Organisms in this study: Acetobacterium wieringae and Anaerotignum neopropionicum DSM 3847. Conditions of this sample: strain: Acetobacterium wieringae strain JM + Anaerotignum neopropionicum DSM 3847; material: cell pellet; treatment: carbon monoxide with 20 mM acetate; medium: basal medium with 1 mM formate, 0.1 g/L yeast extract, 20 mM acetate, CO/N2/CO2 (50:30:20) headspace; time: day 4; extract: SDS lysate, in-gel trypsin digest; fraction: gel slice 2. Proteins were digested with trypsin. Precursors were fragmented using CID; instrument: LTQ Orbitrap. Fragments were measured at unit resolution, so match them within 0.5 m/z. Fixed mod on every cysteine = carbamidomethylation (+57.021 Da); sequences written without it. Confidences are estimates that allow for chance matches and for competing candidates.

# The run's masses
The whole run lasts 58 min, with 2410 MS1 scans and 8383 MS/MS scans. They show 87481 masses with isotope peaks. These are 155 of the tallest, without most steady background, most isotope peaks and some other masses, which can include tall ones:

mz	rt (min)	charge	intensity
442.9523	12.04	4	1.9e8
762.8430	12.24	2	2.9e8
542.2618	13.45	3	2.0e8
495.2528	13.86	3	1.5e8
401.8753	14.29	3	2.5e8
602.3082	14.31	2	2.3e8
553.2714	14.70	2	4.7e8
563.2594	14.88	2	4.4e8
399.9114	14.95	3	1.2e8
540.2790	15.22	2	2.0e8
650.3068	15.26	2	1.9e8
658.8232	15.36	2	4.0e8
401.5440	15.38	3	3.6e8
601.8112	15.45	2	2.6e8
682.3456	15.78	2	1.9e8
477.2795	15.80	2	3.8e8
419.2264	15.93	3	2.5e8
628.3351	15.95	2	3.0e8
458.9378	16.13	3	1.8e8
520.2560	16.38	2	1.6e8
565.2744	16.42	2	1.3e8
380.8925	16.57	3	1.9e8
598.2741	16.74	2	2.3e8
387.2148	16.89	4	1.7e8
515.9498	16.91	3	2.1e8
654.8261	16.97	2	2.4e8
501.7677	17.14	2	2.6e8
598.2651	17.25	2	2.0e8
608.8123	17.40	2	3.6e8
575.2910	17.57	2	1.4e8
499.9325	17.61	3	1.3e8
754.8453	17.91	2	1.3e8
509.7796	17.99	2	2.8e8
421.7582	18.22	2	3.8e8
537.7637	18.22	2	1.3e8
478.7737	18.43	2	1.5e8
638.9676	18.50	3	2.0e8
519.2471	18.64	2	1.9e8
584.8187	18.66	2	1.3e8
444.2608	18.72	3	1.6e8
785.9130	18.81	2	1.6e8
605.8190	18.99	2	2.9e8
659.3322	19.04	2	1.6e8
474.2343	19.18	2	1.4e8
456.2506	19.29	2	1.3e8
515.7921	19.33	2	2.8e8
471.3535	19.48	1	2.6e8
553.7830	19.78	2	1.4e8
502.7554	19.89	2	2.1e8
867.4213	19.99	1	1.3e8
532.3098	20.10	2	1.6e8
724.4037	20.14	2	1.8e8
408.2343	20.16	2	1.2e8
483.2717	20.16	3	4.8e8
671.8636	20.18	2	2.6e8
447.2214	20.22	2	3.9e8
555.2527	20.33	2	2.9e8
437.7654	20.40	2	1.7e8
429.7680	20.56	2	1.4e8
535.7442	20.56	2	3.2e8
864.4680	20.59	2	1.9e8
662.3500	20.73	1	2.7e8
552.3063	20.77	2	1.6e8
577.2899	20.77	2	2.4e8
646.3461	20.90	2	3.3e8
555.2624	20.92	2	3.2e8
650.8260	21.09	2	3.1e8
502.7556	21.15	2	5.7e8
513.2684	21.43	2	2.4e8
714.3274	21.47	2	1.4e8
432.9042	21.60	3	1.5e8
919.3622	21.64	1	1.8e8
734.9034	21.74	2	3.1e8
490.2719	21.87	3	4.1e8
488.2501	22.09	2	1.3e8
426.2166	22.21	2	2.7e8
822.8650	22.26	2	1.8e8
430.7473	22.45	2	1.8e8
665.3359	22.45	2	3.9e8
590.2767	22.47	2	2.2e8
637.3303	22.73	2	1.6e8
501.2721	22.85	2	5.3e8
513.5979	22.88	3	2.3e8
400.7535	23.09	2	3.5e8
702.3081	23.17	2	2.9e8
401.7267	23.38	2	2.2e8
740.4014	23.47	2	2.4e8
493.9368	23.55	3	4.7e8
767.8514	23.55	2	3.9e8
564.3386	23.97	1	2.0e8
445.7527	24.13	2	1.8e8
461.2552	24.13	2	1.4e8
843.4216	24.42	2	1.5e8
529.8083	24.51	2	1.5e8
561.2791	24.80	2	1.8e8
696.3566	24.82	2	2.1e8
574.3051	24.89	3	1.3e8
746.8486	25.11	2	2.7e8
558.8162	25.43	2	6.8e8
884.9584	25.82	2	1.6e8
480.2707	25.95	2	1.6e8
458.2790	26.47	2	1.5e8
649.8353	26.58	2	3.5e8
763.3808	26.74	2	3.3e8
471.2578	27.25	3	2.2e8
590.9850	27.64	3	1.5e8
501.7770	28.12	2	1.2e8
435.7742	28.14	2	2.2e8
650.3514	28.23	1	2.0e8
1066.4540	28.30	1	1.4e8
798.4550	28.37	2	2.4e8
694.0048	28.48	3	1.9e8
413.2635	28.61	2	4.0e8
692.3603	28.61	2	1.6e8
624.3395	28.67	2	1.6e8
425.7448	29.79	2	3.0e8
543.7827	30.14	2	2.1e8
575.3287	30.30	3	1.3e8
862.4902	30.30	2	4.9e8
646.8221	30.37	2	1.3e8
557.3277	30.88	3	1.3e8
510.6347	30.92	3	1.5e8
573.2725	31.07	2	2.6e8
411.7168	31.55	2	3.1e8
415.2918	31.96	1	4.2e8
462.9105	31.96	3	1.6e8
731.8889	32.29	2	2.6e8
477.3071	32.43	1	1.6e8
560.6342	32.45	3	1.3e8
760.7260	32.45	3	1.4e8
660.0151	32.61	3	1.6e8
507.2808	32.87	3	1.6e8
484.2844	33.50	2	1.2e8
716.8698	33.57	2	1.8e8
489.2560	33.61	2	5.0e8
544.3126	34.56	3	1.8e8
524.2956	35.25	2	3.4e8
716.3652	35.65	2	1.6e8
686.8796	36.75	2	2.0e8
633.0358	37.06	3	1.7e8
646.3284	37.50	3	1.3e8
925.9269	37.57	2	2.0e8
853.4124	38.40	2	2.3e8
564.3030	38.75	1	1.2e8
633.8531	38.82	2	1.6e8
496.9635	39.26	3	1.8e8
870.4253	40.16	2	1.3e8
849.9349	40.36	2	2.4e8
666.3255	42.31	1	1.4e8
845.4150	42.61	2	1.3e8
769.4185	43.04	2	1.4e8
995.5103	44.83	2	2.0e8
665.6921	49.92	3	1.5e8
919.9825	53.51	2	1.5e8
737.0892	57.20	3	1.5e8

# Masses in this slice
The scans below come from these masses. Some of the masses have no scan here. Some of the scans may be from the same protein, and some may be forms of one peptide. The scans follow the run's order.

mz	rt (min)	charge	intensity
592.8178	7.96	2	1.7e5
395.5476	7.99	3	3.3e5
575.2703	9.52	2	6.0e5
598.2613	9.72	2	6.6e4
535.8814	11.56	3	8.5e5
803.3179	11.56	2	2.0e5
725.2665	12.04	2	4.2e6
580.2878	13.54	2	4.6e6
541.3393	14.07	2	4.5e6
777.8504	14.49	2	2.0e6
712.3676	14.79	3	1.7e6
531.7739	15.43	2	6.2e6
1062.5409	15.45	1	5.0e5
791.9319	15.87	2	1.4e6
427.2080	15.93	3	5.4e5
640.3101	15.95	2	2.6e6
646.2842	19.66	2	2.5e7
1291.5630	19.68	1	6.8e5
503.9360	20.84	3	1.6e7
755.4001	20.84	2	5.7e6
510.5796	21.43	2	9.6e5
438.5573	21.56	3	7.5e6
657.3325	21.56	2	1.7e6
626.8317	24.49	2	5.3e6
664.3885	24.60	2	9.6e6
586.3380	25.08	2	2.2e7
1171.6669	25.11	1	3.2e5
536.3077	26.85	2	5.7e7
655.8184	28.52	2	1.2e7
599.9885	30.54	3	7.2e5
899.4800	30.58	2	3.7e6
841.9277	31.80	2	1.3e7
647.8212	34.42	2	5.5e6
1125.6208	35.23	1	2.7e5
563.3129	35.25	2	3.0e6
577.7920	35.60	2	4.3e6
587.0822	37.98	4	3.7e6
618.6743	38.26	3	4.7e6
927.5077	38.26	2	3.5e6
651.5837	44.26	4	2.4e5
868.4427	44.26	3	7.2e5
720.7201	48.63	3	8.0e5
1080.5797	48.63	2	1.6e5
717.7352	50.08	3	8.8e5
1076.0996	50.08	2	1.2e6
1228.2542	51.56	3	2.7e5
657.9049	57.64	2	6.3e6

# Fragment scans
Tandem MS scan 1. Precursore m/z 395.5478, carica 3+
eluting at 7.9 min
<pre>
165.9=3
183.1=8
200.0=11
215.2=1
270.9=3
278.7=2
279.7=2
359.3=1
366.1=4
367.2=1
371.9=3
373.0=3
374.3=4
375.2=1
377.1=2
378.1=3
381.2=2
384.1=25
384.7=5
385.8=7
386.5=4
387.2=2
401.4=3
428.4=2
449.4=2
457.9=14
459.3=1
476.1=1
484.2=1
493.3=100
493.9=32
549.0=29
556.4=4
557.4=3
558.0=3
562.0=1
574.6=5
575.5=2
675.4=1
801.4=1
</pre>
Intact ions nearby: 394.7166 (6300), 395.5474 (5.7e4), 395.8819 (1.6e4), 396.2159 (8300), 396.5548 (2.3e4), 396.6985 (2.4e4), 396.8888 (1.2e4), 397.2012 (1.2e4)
Explained peaks: 183.1 [b2-NH3], 200.0 [b2], 270.9 [b3], 371.9 [y10 3+], 384.1 [b4], 401.4 [y7 2+], 457.9 [y8 2+], 493.3 [y9 2+], 549.0 [y10-NH3 2+], 558.0 [y5]
Match: AQALNEGKPEK
Assignment confidence: 99%

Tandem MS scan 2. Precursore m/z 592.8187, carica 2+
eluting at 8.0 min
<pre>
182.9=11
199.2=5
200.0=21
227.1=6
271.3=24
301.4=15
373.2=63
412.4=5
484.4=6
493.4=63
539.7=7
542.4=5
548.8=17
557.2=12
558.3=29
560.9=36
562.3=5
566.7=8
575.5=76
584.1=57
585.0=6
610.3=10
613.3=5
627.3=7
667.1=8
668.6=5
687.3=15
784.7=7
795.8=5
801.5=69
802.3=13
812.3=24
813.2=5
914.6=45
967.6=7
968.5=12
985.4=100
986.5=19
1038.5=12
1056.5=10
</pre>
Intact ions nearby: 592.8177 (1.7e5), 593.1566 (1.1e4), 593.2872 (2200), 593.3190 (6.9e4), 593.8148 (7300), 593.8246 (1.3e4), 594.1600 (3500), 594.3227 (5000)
Same neutral mass as scan 1, in a different charge state and at about the same time. Recurring here: scan 1's b2, b3, y5 and y9 2+.
Explained peaks: 182.9 [b2-NH3], 200.0 [b2], 271.3 [b3], 373.2 [y3], 493.4 [y9 2+], 557.2 [y10 2+], 558.3 [y5], 584.1 [precursor-H2O 2+], 610.3 [b6-NH3], 627.3 [b6], 667.1 [b7-NH3], 687.3 [y6], 801.5 [y7], 802.3 [y7 13C], 812.3 [b8], 813.2 [b8 13C], 914.6 [y8], 967.6 [y9-H2O], 968.5 [y9-NH3], 985.4 [y9], 986.5 [y9 13C], 1038.5 [b10]
Match: AQALNEGKPEK
Assignment confidence: 99%

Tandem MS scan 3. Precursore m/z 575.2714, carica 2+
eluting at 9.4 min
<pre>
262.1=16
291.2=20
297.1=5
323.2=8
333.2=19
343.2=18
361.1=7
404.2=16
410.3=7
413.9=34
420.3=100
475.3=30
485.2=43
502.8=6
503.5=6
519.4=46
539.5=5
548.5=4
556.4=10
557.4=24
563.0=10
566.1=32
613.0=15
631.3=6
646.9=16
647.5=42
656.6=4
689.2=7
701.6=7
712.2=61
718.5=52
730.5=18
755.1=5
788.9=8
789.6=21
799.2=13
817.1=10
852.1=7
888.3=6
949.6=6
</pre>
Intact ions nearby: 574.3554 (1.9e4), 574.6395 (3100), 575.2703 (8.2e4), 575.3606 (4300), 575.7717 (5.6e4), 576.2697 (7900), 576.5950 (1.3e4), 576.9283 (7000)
Explained peaks: 262.1 [y2], 333.2 [y3 or a3], 343.2 [b3-H2O], 361.1 [b3], 404.2 [a4], 420.3 [y4], 475.3 [y9 2+], 485.2 [b5-H2O], 519.4 [y5], 566.1 [precursor-H2O 2+], 631.3 [b6], 647.5 [y6], 718.5 [y7], 730.5 [b7], 789.6 [y8], 888.3 [b9], 949.6 [y9]
Match: EACAAQVSASR
Assignment confidence: 99%

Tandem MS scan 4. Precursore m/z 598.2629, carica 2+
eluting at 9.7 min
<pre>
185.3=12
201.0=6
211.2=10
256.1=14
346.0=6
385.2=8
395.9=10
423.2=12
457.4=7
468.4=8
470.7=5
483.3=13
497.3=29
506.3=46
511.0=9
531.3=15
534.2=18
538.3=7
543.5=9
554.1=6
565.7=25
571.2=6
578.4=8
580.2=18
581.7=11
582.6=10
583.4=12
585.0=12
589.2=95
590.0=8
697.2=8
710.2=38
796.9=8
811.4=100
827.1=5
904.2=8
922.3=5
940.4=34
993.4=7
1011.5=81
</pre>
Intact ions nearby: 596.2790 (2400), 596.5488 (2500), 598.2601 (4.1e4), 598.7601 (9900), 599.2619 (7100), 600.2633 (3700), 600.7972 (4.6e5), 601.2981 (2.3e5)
Explained peaks: 185.3 [b2], 256.1 [b3], 385.2 [b4], 423.2 [y3], 468.4 [b5-H2O], 470.7 [y8 2+], 497.3 [y9-H2O 2+], 506.3 [y9 2+], 538.3 [y4], 583.4 [b6-H2O], 589.2 [precursor-H2O 2+], 710.2 [y6], 811.4 [y7], 922.3 [y8-H2O], 940.4 [y8], 993.4 [y9-H2O], 1011.5 [y9]
Match: ALAETDGDM[+15.9949]EK
Assignment confidence: 99%

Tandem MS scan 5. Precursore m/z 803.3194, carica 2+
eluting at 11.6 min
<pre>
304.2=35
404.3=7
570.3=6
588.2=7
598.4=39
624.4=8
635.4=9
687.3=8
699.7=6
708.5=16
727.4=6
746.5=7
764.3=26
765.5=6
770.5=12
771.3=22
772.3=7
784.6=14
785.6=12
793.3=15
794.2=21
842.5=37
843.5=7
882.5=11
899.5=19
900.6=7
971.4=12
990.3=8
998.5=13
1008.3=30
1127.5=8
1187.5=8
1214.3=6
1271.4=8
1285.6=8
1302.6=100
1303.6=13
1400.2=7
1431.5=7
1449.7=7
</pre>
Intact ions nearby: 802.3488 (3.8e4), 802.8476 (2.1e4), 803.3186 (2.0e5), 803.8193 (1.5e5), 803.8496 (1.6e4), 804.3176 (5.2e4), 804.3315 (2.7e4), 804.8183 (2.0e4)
Explained peaks: 304.2 [y2], 570.3 [a4], 598.4 [b4], 635.4 [y5], 727.4 [b5], 746.5 [y6-H2O], 764.3 [y6], 765.5 [y6 13C], 794.2 [precursor-H2O 2+], 842.5 [b6], 843.5 [b6 13C], 971.4 [b7], 1008.3 [y8], 1187.5 [b9], 1285.6 [b10-NH3], 1302.6 [b10], 1303.6 [b10 13C], 1449.7 [y11]
Match: RYYDEDESEDER
Assignment confidence: 99%

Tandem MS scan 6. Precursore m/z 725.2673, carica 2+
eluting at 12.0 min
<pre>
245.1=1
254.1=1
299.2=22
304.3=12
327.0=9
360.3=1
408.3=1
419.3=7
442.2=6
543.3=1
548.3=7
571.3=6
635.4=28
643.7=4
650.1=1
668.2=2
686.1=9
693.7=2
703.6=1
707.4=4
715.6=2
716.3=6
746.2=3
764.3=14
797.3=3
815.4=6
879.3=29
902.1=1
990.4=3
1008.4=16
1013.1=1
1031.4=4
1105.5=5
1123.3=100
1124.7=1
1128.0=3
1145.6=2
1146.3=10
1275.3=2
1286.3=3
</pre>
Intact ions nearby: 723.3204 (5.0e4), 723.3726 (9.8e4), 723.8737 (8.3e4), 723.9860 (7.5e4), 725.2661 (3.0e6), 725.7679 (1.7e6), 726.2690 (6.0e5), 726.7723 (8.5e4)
Against scan 5, the neutral mass is about 156.10 Da lighter. Shared peaks include that scan's y2, y5, y6 and y8. Shifted by that mass: scan 5's b4 to 442.2 (b3 here), b5 to 571.3 (b4 here), b6 to 686.1 (b5 here), b7 to 815.4 (b6 here), b9 to 1031.4 (b8 here).
Explained peaks: 299.2 [a2], 304.3 [y2], 327.0 [b2], 419.3 [y3], 442.2 [b3], 548.3 [y4], 571.3 [b4], 635.4 [y5], 643.7 [y10 2+], 686.1 [b5], 716.3 [precursor-H2O 2+], 746.2 [y6-H2O], 764.3 [y6], 797.3 [b6-H2O], 815.4 [b6], 879.3 [y7], 990.4 [y8-H2O], 1008.4 [y8], 1031.4 [b8], 1105.5 [y9-H2O], 1123.3 [y9], 1146.3 [b9]
Match: YYDEDESEDER
Assignment confidence: 99%

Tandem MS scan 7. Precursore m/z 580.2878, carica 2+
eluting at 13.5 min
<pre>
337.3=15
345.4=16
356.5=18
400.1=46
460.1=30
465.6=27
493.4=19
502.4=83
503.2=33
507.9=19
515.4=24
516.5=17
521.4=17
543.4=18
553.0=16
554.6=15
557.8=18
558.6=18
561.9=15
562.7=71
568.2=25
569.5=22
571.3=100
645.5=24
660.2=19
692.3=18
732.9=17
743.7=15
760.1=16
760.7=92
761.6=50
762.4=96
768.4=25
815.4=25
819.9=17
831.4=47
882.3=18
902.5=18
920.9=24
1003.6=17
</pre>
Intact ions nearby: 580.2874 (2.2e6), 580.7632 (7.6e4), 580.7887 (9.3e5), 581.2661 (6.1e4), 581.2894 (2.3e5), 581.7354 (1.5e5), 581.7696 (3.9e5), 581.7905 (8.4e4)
Explained peaks: 345.4 [y3], 400.1 [b5], 460.1 [y4], 502.4 [y10 2+], 515.4 [b6], 568.2 [b7-H2O], 571.3 [precursor-H2O 2+], 645.5 [y6], 760.7 [y7], 761.6 [y7 13C], 815.4 [b9], 831.4 [y8], 902.5 [y9], 1003.6 [y10]
Match: GVTAADANDGIR
Assignment confidence: 99%

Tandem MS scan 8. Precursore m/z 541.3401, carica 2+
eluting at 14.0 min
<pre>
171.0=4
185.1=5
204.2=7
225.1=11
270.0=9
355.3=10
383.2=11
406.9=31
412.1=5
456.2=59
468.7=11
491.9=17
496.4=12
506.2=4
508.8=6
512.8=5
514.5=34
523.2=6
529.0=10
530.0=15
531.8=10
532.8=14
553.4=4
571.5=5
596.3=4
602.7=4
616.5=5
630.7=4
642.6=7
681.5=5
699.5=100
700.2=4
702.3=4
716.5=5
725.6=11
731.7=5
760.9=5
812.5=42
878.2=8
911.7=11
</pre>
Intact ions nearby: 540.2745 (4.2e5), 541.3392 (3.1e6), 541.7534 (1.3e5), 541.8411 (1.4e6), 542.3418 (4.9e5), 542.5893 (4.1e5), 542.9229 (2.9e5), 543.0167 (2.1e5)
Explained peaks: 171.0 [b2], 204.2 [y2], 270.0 [b3], 355.3 [a4], 383.2 [b4], 406.9 [y8 2+], 456.2 [y9 2+], 468.7 [b10 2+], 491.9 [y10 2+], 496.4 [y5-H2O], 514.5 [y5], 642.6 [y6], 681.5 [y7-H2O], 699.5 [y7], 812.5 [y8], 911.7 [y9]
Match: VAVIGKPNVGK
Assignment confidence: 99%

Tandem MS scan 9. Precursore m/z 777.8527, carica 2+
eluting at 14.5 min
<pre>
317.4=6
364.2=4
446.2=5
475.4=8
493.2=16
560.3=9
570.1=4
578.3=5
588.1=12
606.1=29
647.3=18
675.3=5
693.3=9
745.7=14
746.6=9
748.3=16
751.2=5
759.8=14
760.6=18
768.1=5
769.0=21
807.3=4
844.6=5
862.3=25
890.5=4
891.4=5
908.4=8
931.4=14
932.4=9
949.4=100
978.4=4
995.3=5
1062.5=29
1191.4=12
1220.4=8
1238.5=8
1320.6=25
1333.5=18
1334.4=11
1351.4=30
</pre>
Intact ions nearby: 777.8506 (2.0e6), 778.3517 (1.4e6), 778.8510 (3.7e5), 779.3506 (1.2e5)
Explained peaks: 364.2 [b3], 446.2 [y4], 475.4 [y9 2+], 493.2 [b4], 560.3 [y5], 578.3 [a5], 588.1 [b5-H2O], 606.1 [b5], 647.3 [y6], 675.3 [b6-H2O], 693.3 [b6], 748.3 [y7], 769.0 [precursor-H2O 2+], 807.3 [b7], 862.3 [y8], 891.4 [b8-NH3], 908.4 [b8], 931.4 [y9-H2O], 932.4 [y9-H2O 13C], 949.4 [y9], 978.4 [b9-NH3], 995.3 [b9], 1062.5 [y10], 1220.4 [b11-H2O], 1238.5 [b11], 1320.6 [y12], 1333.5 [b12-H2O], 1334.4 [b12-H2O 13C], 1351.4 [b12]
Match: SM[+15.9949]EEISNTSNEIGK
Assignment confidence: 99%

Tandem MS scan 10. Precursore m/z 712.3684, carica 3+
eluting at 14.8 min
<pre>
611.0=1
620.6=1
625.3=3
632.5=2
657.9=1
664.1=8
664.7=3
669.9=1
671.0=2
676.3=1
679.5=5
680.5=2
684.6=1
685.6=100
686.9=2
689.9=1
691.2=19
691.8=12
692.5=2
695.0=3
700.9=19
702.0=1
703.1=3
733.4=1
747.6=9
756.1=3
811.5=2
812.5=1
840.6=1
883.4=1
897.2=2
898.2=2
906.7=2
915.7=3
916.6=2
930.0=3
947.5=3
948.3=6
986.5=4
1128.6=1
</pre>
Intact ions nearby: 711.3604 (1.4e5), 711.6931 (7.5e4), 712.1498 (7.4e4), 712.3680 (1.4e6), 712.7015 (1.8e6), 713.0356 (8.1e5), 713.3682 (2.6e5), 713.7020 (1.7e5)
Explained peaks: 625.3 [y5], 756.1 [b14 2+], 897.2 [y16 2+], 947.5 [y17 2+]
Match: QITNNKRPITSAADM[+15.9949]AM[+15.9949]LK
Assignment confidence: 60%

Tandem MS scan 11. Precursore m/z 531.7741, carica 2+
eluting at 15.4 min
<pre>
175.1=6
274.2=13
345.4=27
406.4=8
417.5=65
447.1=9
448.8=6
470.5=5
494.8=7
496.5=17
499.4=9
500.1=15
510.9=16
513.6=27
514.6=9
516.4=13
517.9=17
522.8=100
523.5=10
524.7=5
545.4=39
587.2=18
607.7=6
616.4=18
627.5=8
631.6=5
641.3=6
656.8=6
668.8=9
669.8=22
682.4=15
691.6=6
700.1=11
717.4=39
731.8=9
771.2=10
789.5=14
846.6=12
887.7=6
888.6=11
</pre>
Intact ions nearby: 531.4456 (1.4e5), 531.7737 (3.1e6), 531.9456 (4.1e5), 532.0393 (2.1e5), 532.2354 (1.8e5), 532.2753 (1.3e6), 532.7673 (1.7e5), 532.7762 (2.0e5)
Explained peaks: 175.1 [y1], 274.2 [y2], 345.4 [y3], 447.1 [b4], 500.1 [b5-H2O], 522.8 [precursor-H2O 2+], 545.4 [y5], 587.2 [b6-H2O], 616.4 [y6], 717.4 [y7], 789.5 [b8], 846.6 [y8], 888.6 [b9]
Match: DTETASIAVR
Assignment confidence: 99%

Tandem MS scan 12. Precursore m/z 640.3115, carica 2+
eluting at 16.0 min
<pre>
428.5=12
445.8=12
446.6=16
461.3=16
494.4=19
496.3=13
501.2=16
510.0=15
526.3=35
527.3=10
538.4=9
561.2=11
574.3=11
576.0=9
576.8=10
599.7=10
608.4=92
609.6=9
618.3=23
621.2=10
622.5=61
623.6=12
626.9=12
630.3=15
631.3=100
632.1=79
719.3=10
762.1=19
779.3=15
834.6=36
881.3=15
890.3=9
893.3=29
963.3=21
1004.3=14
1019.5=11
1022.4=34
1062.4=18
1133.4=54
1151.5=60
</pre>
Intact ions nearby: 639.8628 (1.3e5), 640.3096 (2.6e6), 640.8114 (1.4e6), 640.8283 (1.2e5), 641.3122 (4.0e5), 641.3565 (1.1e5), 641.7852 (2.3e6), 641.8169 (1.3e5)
Explained peaks: 501.2 [b4], 561.2 [y5], 630.3 [b5-H2O], 631.3 [precursor-H2O 2+], 719.3 [b6], 779.3 [y7], 893.3 [y8], 963.3 [b8], 1004.3 [y9-H2O], 1022.4 [y9], 1062.4 [b9], 1133.4 [b10], 1151.5 [y10]
Match: KEENFADEVAK
Assignment confidence: 99%

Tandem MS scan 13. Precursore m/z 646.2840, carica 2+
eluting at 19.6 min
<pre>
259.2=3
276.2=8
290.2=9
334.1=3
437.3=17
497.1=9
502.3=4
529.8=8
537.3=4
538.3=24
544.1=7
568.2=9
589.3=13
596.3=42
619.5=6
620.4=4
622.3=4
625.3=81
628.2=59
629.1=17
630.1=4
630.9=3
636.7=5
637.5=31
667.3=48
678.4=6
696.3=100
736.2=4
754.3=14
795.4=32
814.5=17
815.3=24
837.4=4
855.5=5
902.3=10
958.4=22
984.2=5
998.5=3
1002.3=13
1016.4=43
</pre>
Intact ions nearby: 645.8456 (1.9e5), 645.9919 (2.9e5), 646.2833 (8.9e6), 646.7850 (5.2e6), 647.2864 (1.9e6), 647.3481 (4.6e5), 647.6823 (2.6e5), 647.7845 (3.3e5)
Explained peaks: 259.2 [b2-NH3], 276.2 [b2], 537.3 [y5], 622.3 [b5-H2O], 637.5 [precursor-H2O 2+], 815.3 [y7], 902.3 [y8], 998.5 [y9-H2O], 1016.4 [y9]
Match: FQNSYDGDFAK
Assignment confidence: 90%

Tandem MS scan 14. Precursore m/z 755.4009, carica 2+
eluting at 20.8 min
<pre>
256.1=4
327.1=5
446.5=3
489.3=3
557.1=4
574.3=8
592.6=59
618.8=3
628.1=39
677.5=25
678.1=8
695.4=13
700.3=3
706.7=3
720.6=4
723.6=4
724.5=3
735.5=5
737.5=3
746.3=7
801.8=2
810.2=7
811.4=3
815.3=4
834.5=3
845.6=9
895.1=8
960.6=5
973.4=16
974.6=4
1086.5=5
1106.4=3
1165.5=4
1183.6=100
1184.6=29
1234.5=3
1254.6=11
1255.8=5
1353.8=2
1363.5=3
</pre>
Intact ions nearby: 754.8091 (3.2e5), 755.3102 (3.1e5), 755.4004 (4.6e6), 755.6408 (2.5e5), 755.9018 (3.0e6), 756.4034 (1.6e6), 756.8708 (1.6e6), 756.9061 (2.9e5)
Explained peaks: 256.1 [b3], 327.1 [b4], 592.6 [y9 2+], 618.8 [y10-H2O 2+], 628.1 [y10 2+], 677.5 [y11 2+], 695.4 [y5], 700.3 [b7], 746.3 [precursor-H2O 2+], 810.2 [y6], 815.3 [b8], 973.4 [y7], 1086.5 [y8], 1106.4 [b10], 1165.5 [y9-H2O], 1183.6 [y9], 1184.6 [y9 13C], 1234.5 [b11], 1254.6 [y10], 1255.8 [y10 13C], 1353.8 [y11], 1363.5 [b12]
Match: GVVAPIYDQYKEK
Assignment confidence: 99%

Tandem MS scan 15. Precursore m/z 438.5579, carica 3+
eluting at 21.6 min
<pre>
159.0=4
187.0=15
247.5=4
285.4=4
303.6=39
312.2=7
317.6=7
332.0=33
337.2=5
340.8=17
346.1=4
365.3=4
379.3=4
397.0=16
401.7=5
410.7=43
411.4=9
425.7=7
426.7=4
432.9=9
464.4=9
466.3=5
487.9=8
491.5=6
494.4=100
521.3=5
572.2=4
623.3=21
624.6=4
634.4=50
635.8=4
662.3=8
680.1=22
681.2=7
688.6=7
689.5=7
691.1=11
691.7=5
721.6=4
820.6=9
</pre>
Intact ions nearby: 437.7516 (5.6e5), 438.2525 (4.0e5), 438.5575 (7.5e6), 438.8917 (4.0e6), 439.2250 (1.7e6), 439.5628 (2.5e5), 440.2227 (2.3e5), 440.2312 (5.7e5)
Explained peaks: 312.2 [y5 2+], 340.8 [y6 2+], 346.1 [b8 2+], 365.3 [b4], 379.3 [y3], 397.0 [y7 2+], 410.7 [b9 2+], 425.7 [y8 2+], 432.9 [precursor-H2O 3+], 464.4 [b5], 494.4 [y4], 521.3 [b6], 623.3 [y5], 634.4 [b7], 662.3 [y6-H2O], 680.1 [y6], 681.2 [y6 13C], 820.6 [b9]
Match: GAHVVGIGEN[+0.9840]GFR
Assignment confidence: 98%

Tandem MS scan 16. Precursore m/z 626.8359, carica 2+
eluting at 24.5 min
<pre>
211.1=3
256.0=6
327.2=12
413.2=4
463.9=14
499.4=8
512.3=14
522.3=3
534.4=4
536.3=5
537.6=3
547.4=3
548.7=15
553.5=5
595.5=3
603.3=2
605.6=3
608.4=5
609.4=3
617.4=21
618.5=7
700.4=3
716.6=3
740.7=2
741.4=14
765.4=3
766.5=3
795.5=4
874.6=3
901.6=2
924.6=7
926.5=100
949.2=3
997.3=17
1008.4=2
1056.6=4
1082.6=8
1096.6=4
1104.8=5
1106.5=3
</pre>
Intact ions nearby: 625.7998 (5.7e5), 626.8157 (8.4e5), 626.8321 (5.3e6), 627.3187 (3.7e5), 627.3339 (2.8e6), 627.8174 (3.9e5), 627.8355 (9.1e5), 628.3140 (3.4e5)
Against scan 14, this peptide measures about 257.13 Da lighter. The peaks in common include scan 14's b3, b4, b7 and b10. Shifted by that mass, divided by the ion's charge: that scan's y9 to 926.5 (y7 here), y9 2+ to 463.9 (y7 2+ here), y10 to 997.3 (y8 here), y10 2+ to 499.4 (y8 2+ here), y11 to 1096.6 (y9 here).
Explained peaks: 256.0 [b3], 327.2 [b4], 463.9 [y7 2+], 499.4 [y8 2+], 536.3 [y4-NH3], 548.7 [y9 2+], 700.4 [b7], 926.5 [y7], 997.3 [y8], 1096.6 [y9], 1106.5 [b10]
Match: GVVAPIYDQYK
Assignment confidence: 99%

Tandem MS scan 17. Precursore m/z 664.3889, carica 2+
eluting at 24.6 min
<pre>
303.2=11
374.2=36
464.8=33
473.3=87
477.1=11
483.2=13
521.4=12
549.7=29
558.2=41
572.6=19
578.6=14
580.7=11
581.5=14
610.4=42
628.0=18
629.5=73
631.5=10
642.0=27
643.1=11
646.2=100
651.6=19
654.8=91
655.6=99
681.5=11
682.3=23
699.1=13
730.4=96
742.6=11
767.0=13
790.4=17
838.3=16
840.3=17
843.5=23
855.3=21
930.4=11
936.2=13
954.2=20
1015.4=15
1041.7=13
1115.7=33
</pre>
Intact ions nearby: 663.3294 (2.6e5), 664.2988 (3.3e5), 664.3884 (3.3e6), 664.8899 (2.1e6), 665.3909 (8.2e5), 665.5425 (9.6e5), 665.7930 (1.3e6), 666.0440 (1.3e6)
Explained peaks: 303.2 [y2], 374.2 [y3], 473.3 [y4], 558.2 [y11 2+], 572.6 [y5], 629.5 [y6], 655.6 [precursor-H2O 2+], 681.5 [b7-H2O], 682.3 [b7-NH3], 730.4 [y7], 843.5 [y8], 930.4 [y9], 1115.7 [y11]
Match: LVANSLTGVVAQR
Assignment confidence: 99%

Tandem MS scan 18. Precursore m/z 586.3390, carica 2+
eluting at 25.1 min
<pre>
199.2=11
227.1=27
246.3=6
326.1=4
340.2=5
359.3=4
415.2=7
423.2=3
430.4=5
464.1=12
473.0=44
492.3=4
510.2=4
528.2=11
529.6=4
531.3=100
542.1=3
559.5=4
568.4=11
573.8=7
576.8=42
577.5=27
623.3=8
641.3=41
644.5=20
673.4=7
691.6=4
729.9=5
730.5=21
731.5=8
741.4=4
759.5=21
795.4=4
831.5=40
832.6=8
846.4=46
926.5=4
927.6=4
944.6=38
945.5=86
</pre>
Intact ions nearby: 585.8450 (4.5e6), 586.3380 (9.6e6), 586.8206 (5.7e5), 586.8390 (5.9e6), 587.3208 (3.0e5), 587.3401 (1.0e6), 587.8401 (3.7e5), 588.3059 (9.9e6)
Explained peaks: 199.2 [a2], 227.1 [b2], 326.1 [b3], 359.3 [y3-H2O], 473.0 [y9 2+], 510.2 [b5-H2O], 528.2 [b5], 531.3 [y5], 577.5 [precursor-H2O 2+], 623.3 [b6-H2O], 641.3 [b6], 644.5 [y6], 741.4 [y7-H2O], 759.5 [y7], 795.4 [b8], 846.4 [y8], 945.5 [y9]
Match: LIVSDIPGTTR
Assignment confidence: 99%

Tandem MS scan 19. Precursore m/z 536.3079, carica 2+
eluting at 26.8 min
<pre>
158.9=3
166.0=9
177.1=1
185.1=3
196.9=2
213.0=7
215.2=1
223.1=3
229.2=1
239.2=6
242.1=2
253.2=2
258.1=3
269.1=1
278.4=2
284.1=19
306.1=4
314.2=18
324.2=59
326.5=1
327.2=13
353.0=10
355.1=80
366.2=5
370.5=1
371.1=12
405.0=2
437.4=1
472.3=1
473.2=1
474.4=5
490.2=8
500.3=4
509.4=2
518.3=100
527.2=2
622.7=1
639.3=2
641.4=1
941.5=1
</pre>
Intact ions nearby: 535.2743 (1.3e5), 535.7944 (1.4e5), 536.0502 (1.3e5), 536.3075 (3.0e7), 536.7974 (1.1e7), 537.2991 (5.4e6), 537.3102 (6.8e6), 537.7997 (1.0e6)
Explained peaks: nothing assigned
Match: unassigned

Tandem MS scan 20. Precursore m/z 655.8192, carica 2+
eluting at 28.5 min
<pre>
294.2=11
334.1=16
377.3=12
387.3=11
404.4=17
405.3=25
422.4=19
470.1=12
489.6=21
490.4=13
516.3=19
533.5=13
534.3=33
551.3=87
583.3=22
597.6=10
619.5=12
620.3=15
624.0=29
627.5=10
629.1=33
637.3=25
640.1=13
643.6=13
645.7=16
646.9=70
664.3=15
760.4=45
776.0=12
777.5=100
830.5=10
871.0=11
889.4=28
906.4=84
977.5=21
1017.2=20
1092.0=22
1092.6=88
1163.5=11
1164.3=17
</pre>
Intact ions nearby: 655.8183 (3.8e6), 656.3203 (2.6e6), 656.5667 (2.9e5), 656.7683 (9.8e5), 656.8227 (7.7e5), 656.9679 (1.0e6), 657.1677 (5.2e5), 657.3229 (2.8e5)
Explained peaks: 294.2 [y2], 334.1 [b3], 405.3 [y3-NH3 or b4], 489.6 [y8 2+], 534.3 [b5 or y4-NH3], 551.3 [y4], 620.3 [y10 2+], 646.9 [precursor-H2O 2+], 664.3 [y5], 760.4 [b7], 777.5 [y6], 889.4 [b8], 906.4 [y7], 977.5 [y8], 1092.6 [y9]
Match: AM[+15.9949]DAEIIEQFK
Assignment confidence: 99%

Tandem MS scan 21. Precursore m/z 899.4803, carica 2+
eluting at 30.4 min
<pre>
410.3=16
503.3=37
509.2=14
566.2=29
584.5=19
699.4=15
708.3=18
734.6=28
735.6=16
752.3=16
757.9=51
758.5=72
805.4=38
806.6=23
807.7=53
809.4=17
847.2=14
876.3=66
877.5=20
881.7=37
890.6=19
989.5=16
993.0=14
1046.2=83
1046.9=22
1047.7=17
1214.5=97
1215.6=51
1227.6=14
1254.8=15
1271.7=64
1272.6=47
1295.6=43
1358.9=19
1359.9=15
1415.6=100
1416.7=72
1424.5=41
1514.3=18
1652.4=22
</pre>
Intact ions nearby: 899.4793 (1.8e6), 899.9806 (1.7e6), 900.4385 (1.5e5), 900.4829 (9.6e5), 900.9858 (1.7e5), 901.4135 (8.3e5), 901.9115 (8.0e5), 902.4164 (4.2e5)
Explained peaks: 503.3 [y4], 509.2 [b6-H2O], 566.2 [b7-H2O], 584.5 [b7], 699.4 [y15-H2O 2+], 708.3 [y15 2+], 734.6 [b9-H2O], 735.6 [b9-H2O 13C], 752.3 [b9], 757.9 [y16 2+], 805.4 [y7], 807.7 [y17 2+], 809.4 [b10], 876.3 [y8], 890.6 [precursor-H2O 2+], 989.5 [y9], 1046.2 [y10], 1214.5 [y12], 1215.6 [y12 13C], 1271.7 [y13], 1272.6 [y13 13C], 1295.6 [b15], 1358.9 [y14], 1359.9 [y14 13C], 1415.6 [y15], 1416.7 [y15 13C], 1424.5 [b16]
Match: IAVVGSGPAGLACAAELNK
Assignment confidence: 99%

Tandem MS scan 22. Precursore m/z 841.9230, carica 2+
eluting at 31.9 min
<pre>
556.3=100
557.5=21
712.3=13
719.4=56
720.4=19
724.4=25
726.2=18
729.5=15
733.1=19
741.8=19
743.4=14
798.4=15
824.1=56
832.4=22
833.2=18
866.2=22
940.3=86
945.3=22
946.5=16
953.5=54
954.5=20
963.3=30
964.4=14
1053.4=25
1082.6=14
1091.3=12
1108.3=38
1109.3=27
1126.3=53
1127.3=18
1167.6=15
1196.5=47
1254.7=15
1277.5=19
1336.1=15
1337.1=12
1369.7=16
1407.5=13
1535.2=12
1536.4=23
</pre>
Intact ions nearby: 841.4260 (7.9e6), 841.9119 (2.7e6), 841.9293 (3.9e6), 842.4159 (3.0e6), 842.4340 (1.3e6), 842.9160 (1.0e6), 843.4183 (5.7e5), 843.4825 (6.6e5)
Explained peaks: 724.4 [y7], 726.2 [b7-NH3], 741.8 [y14 2+], 743.4 [b7], 798.4 [y15 2+], 940.3 [y9], 1053.4 [y10], 1167.6 [y11], 1277.5 [b12], 1369.7 [y13]
Match: SLLDSNLTDGNFTSAK
Assignment confidence: 90%
Other contenders: ATEALNESFYPLAQK with an M+1 precursor (5%)
More than one peptide fits the precursor and some of the fragments.

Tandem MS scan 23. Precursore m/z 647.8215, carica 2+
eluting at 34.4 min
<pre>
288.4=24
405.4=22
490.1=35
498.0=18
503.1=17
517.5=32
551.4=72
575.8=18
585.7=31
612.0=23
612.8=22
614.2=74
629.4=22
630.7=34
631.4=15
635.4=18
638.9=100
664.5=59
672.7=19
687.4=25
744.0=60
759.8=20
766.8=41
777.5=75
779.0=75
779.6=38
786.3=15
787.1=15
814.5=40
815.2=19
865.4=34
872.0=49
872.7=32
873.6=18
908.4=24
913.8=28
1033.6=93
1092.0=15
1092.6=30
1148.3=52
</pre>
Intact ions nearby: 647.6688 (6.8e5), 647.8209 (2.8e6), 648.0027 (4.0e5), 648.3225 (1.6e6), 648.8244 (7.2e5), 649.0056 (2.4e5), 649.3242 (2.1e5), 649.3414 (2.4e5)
Against scan 20, this peptide measures about 16.00 Da lighter. The peaks in common include that scan's y4, y5, y6 and y9.
Explained peaks: 551.4 [y4], 631.4 [b6], 638.9 [precursor-H2O 2+], 664.5 [y5], 777.5 [y6], 1092.6 [y9]
Match: AMDAEIIEQFK
Assignment confidence: 99%

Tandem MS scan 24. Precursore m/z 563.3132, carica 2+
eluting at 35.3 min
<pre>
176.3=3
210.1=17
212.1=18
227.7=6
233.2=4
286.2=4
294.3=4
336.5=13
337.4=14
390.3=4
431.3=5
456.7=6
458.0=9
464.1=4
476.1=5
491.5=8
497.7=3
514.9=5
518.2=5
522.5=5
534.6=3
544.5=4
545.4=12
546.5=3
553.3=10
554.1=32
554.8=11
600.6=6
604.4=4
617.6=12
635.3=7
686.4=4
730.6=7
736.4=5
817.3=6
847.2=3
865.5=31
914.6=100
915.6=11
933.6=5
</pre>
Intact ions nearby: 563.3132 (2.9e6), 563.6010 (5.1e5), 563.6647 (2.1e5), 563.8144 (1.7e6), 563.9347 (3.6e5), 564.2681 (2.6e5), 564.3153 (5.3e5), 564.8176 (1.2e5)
Explained peaks: 233.2 [a2], 390.3 [b3], 491.5 [b4], 522.5 [y4], 554.1 [precursor-H2O 2+], 604.4 [b5], 635.3 [y5], 736.4 [y6], 865.5 [y7]
Match: IFETIEFVK
Assignment confidence: 99%

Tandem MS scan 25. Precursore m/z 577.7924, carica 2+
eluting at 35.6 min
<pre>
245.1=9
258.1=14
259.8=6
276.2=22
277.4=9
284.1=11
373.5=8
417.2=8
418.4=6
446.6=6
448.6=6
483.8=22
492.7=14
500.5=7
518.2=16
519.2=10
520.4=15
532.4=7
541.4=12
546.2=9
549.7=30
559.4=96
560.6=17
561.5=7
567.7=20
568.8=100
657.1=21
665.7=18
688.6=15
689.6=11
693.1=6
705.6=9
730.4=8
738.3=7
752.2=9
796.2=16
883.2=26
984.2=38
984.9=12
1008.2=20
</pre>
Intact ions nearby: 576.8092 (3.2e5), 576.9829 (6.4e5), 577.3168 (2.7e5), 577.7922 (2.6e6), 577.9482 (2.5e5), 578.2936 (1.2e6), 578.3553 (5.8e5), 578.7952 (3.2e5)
Explained peaks: 259.8 [y2], 492.7 [y8 2+], 549.7 [y9 2+], 568.8 [precursor-H2O 2+], 796.2 [y6], 883.2 [y7], 984.2 [y8], 1008.2 [b9]
Match: GITSMEEFLK
Assignment confidence: 95%

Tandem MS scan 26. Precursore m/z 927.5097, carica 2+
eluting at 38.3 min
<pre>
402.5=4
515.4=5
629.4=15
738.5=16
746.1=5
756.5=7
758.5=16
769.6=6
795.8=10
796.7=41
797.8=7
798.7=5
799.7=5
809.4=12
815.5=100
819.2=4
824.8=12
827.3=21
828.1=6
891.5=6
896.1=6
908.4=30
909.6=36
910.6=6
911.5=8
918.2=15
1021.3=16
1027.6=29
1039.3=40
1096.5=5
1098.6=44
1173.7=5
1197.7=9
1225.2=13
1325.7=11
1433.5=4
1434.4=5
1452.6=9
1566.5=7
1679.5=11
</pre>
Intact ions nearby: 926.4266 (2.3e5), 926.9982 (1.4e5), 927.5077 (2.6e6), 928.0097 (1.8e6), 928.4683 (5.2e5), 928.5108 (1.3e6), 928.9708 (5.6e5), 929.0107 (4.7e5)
Explained peaks: 515.4 [y4], 629.4 [y5], 738.5 [b7-H2O], 756.5 [b7], 758.5 [y6], 809.4 [b8-H2O], 815.5 [y7], 827.3 [b8], 908.4 [b9-H2O], 911.5 [y8-NH3], 918.2 [precursor-H2O 2+], 1027.6 [y9], 1039.3 [b10], 1096.5 [b11], 1098.6 [y10], 1197.7 [y11], 1325.7 [y12], 1452.6 [b14], 1566.5 [b15]
Match: EALSQQVAVIGENLNIR
Assignment confidence: 99%

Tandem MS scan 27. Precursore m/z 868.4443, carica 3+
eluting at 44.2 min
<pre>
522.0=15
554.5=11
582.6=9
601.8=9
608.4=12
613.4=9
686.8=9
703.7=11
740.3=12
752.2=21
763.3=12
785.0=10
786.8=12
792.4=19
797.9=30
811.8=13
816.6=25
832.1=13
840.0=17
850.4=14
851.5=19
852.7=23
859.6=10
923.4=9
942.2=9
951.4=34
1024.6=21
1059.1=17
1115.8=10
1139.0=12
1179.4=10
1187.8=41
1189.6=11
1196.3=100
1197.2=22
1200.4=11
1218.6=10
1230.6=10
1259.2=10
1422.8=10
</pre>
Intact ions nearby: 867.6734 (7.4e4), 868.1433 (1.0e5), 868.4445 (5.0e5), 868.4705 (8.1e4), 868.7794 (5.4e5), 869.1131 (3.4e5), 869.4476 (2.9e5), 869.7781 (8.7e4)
Explained peaks: 752.2 [y14 2+], 763.3 [y7], 797.9 [y22 3+], 816.6 [y15 2+], 852.7 [b16 2+], 951.4 [y18 2+], 1024.6 [y19 2+], 1139.0 [y21 2+], 1196.3 [y22 2+]
Match: VINDNFGIVEGLMTTVHSQTATQK
Assignment confidence: 90%

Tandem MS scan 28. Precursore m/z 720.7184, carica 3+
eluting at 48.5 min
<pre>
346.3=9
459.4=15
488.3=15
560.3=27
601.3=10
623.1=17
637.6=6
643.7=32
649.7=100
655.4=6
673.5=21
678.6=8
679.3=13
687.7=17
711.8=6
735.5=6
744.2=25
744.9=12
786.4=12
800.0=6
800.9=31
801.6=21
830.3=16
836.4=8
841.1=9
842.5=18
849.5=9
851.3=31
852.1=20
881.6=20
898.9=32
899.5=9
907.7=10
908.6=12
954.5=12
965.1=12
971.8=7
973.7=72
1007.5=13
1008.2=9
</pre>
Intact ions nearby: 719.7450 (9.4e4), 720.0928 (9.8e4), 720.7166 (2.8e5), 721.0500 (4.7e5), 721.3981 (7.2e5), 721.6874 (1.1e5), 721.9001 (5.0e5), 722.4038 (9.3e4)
Explained peaks: 346.3 [y3], 459.4 [y4], 560.3 [y5], 637.6 [y11 2+], 649.7 [y17 3+], 655.4 [y6-H2O], 673.5 [y6], 735.5 [b13-H2O 2+], 744.2 [b13 2+], 786.4 [y7], 800.9 [b14 2+], 842.5 [b15-H2O 2+], 851.3 [b15 2+], 898.9 [b16-H2O 2+], 973.7 [y17 2+], 1007.5 [b18 2+]
Match: DVPADFIEKETEILTLQAK
Assignment confidence: 99%

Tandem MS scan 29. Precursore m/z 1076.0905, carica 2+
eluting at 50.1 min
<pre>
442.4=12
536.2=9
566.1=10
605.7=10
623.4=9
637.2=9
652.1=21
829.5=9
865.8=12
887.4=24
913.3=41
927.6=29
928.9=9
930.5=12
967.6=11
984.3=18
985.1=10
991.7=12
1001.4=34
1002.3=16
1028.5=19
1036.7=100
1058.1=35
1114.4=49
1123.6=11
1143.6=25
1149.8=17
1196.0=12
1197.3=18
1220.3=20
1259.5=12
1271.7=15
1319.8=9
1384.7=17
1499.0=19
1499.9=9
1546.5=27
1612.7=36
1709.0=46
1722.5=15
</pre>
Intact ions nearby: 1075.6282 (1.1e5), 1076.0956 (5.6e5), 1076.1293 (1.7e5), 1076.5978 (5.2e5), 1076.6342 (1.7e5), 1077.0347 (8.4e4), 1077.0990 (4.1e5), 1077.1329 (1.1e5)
Explained peaks: 913.3 [y17 2+], 927.6 [y9], 991.7 [b9-NH3], 1028.5 [y10], 1123.6 [b10], 1143.6 [y11], 1271.7 [y12], 1384.7 [y13], 1612.7 [y15]
Match: LNVLVLDLQDTPIDLEAAAK
Assignment confidence: 90%

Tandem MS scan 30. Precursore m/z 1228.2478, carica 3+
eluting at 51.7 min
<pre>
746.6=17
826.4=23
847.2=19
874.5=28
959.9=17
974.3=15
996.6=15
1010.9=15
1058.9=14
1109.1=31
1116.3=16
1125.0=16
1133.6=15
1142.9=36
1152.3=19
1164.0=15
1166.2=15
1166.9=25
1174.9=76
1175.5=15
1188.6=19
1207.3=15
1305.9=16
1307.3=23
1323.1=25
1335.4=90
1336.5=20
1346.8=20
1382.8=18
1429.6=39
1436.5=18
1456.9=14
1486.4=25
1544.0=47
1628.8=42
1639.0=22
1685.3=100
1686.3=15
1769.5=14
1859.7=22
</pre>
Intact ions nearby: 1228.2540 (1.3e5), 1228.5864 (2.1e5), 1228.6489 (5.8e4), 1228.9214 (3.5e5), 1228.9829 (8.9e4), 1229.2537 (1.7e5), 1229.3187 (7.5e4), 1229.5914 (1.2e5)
Explained peaks: 874.5 [b17-H2O 2+], 959.9 [y17 2+], 1133.6 [a11], 1175.5 [y10-NH3], 1188.6 [b23 2+], 1307.3 [y11], 1335.4 [y24 2+], 1429.6 [b14-NH3], 1639.0 [b31-H2O 2+]
Match: SLGADPTQM[+15.9949]PFGEVFTALQQGAIDGQENPYDTIR
Assignment confidence: 60%

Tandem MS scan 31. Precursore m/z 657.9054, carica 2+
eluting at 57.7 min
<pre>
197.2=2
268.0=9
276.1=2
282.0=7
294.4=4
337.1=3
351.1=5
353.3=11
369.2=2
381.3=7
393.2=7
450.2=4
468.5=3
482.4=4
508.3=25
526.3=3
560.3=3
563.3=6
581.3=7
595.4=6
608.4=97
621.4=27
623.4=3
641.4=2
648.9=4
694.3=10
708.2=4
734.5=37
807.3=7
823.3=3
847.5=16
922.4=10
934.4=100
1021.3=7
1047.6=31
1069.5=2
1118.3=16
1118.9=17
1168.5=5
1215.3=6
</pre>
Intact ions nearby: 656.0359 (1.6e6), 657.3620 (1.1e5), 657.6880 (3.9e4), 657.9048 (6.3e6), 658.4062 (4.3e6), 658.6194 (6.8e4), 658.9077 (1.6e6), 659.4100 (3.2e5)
Explained peaks: 197.2 [b2], 268.0 [b3], 276.1 [y2-H2O], 353.3 [a4], 381.3 [b4], 393.2 [y3], 450.2 [b5-H2O], 508.3 [y4], 563.3 [b6-H2O], 581.3 [b6], 608.4 [y11 2+], 621.4 [y5], 648.9 [precursor-H2O 2+], 694.3 [b7], 734.5 [y6], 807.3 [b8], 847.5 [y7], 922.4 [b9], 934.4 [y8], 1021.3 [b10], 1047.6 [y9], 1118.9 [y10], 1168.5 [b11]
Match: VPAISLLLDVFK
Assignment confidence: 99%

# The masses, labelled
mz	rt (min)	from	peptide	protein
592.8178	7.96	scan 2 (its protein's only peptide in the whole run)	AQALNEGKPEK	tsf (rests on one peptide)
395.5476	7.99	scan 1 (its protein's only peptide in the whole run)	AQALNEGKPEK	tsf (rests on one peptide)
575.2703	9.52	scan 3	EACAAQVSASR	2,3-diketo-L-gulonate-binding periplasmic protein YiaO (A0A136WDE6)
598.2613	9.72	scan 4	ALAETDGDM[+15.9949]EK	tsf
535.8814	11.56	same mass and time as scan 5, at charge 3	RYYDEDESEDER	der
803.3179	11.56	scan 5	RYYDEDESEDER	der
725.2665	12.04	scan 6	YYDEDESEDER	der
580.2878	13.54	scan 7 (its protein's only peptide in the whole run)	GVTAADANDGIR	gpmI (rests on one peptide)
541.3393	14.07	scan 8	VAVIGKPNVGK	der
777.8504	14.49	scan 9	SM[+15.9949]EEISNTSNEIGK	tsr
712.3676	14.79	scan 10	QITNNKRPITSAADM[+15.9949]AM[+15.9949]LK (uncertain)	2,3-diketo-L-gulonate-binding periplasmic protein YiaO (A0A136WDE6), if the peptide is right
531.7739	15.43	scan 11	DTETASIAVR	Type II secretion system protein GspE (A0A5D0WTP9)
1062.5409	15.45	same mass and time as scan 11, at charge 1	DTETASIAVR	Type II secretion system protein GspE (A0A5D0WTP9)
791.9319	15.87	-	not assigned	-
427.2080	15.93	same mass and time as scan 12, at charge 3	KEENFADEVAK	tsf
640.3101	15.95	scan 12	KEENFADEVAK	tsf
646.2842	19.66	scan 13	FQNSYDGDFAK	tsr
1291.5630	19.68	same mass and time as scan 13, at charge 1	FQNSYDGDFAK	tsr
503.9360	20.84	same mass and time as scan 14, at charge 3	GVVAPIYDQYKEK	2,3-diketo-L-gulonate-binding periplasmic protein YiaO (A0A136WDE6)
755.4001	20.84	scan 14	GVVAPIYDQYKEK	2,3-diketo-L-gulonate-binding periplasmic protein YiaO (A0A136WDE6)
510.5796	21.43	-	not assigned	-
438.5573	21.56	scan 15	GAHVVGIGEN[+0.9840]GFR	2,3-diketo-L-gulonate-binding periplasmic protein YiaO (A0A136WDE6)
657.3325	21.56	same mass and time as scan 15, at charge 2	GAHVVGIGEN[+0.9840]GFR	2,3-diketo-L-gulonate-binding periplasmic protein YiaO (A0A136WDE6)
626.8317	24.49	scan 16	GVVAPIYDQYK	2,3-diketo-L-gulonate-binding periplasmic protein YiaO (A0A136WDE6)
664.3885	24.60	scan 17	LVANSLTGVVAQR	Type II secretion system protein GspE (A0A5D0WTP9)
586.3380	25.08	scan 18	LIVSDIPGTTR	der
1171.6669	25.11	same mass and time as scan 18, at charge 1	LIVSDIPGTTR	der
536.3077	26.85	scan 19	not assigned	-
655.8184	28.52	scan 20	AM[+15.9949]DAEIIEQFK	2,3-diketo-L-gulonate-binding periplasmic protein YiaO (A0A136WDE6)
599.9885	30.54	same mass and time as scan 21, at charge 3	IAVVGSGPAGLACAAELNK	Glutamate synthase subunit beta (A0ABY6HCR9)
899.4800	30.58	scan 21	IAVVGSGPAGLACAAELNK	Glutamate synthase subunit beta (A0ABY6HCR9)
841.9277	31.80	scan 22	SLLDSNLTDGNFTSAK	Glutamate synthase subunit beta (A0ABY6HCR9)
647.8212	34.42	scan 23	AMDAEIIEQFK	2,3-diketo-L-gulonate-binding periplasmic protein YiaO (A0A136WDE6)
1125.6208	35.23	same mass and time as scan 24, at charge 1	IFETIEFVK	der
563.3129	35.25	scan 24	IFETIEFVK	der
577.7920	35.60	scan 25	GITSMEEFLK	Type II secretion system protein GspE (A0A5D0WTP9)
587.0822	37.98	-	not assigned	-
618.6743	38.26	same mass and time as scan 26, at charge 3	EALSQQVAVIGENLNIR	tsf
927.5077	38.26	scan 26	EALSQQVAVIGENLNIR	tsf
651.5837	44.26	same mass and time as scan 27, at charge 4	VINDNFGIVEGLMTTVHSQTATQK	Glyceraldehyde-3-phosphate dehydrogenase (A0A136WDC9)
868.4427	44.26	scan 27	VINDNFGIVEGLMTTVHSQTATQK	Glyceraldehyde-3-phosphate dehydrogenase (A0A136WDC9)
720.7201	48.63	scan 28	DVPADFIEKETEILTLQAK	tsf
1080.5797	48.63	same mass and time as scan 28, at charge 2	DVPADFIEKETEILTLQAK	tsf
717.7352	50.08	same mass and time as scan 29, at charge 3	LNVLVLDLQDTPIDLEAAAK	Type II secretion system protein GspE (A0A5D0WTP9)
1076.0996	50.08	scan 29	LNVLVLDLQDTPIDLEAAAK	Type II secretion system protein GspE (A0A5D0WTP9)
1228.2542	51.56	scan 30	SLGADPTQM[+15.9949]PFGEVFTALQQGAIDGQENPYDTIR (uncertain)	2,3-diketo-L-gulonate-binding periplasmic protein YiaO (A0A136WDE6), if the peptide is right
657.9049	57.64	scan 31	VPAISLLLDVFK	2,3-diketo-L-gulonate-binding periplasmic protein YiaO (A0A136WDE6)

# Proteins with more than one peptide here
- Scans 3, 14, 15, 16, 20, 23 and 31: 6 peptides of 2,3-diketo-L-gulonate-binding periplasmic protein YiaO (yiaO_4, A0A136WDE6, Anaerotignum neopropionicum). These scans cover residues 157-169, 191-202, 283-304 and 323-335 of its 349 residues. Scans 10 and 30 may belong here too.
- Scans 4, 12, 26 and 28: 4 peptides of Elongation factor Ts (tsf, A0A136WFQ3, Anaerotignum neopropionicum). These scans cover residues 25-35, 127-143, 204-222 and 297-307 of its 310 residues.
- Scans 5, 6, 8, 18 and 24: 5 peptides of GTPase Der (der, A0A1F2PG72). These scans cover residues 166-177, 180-190, 203-213 and 341-349 of its 439 residues.
- Scans 9 and 13: 2 peptides of Methyl-accepting chemotaxis protein I (tsr, A0A136WDW7, Anaerotignum neopropionicum). These scans cover residues 303-313 and 412-425 of its 614 residues.
- Scans 11, 17, 25 and 29: 4 peptides of Type II secretion system protein GspE (FXB42_03760, A0A5D0WTP9). These scans cover residues 61-80, 393-402, 435-447 and 545-554 of its 560 residues.
- Scans 21 and 22: 2 peptides of Glutamate synthase subunit beta (LNN31_16145, A0ABY6HCR9). These scans cover residues 155-173 and 277-292 of its 491 residues.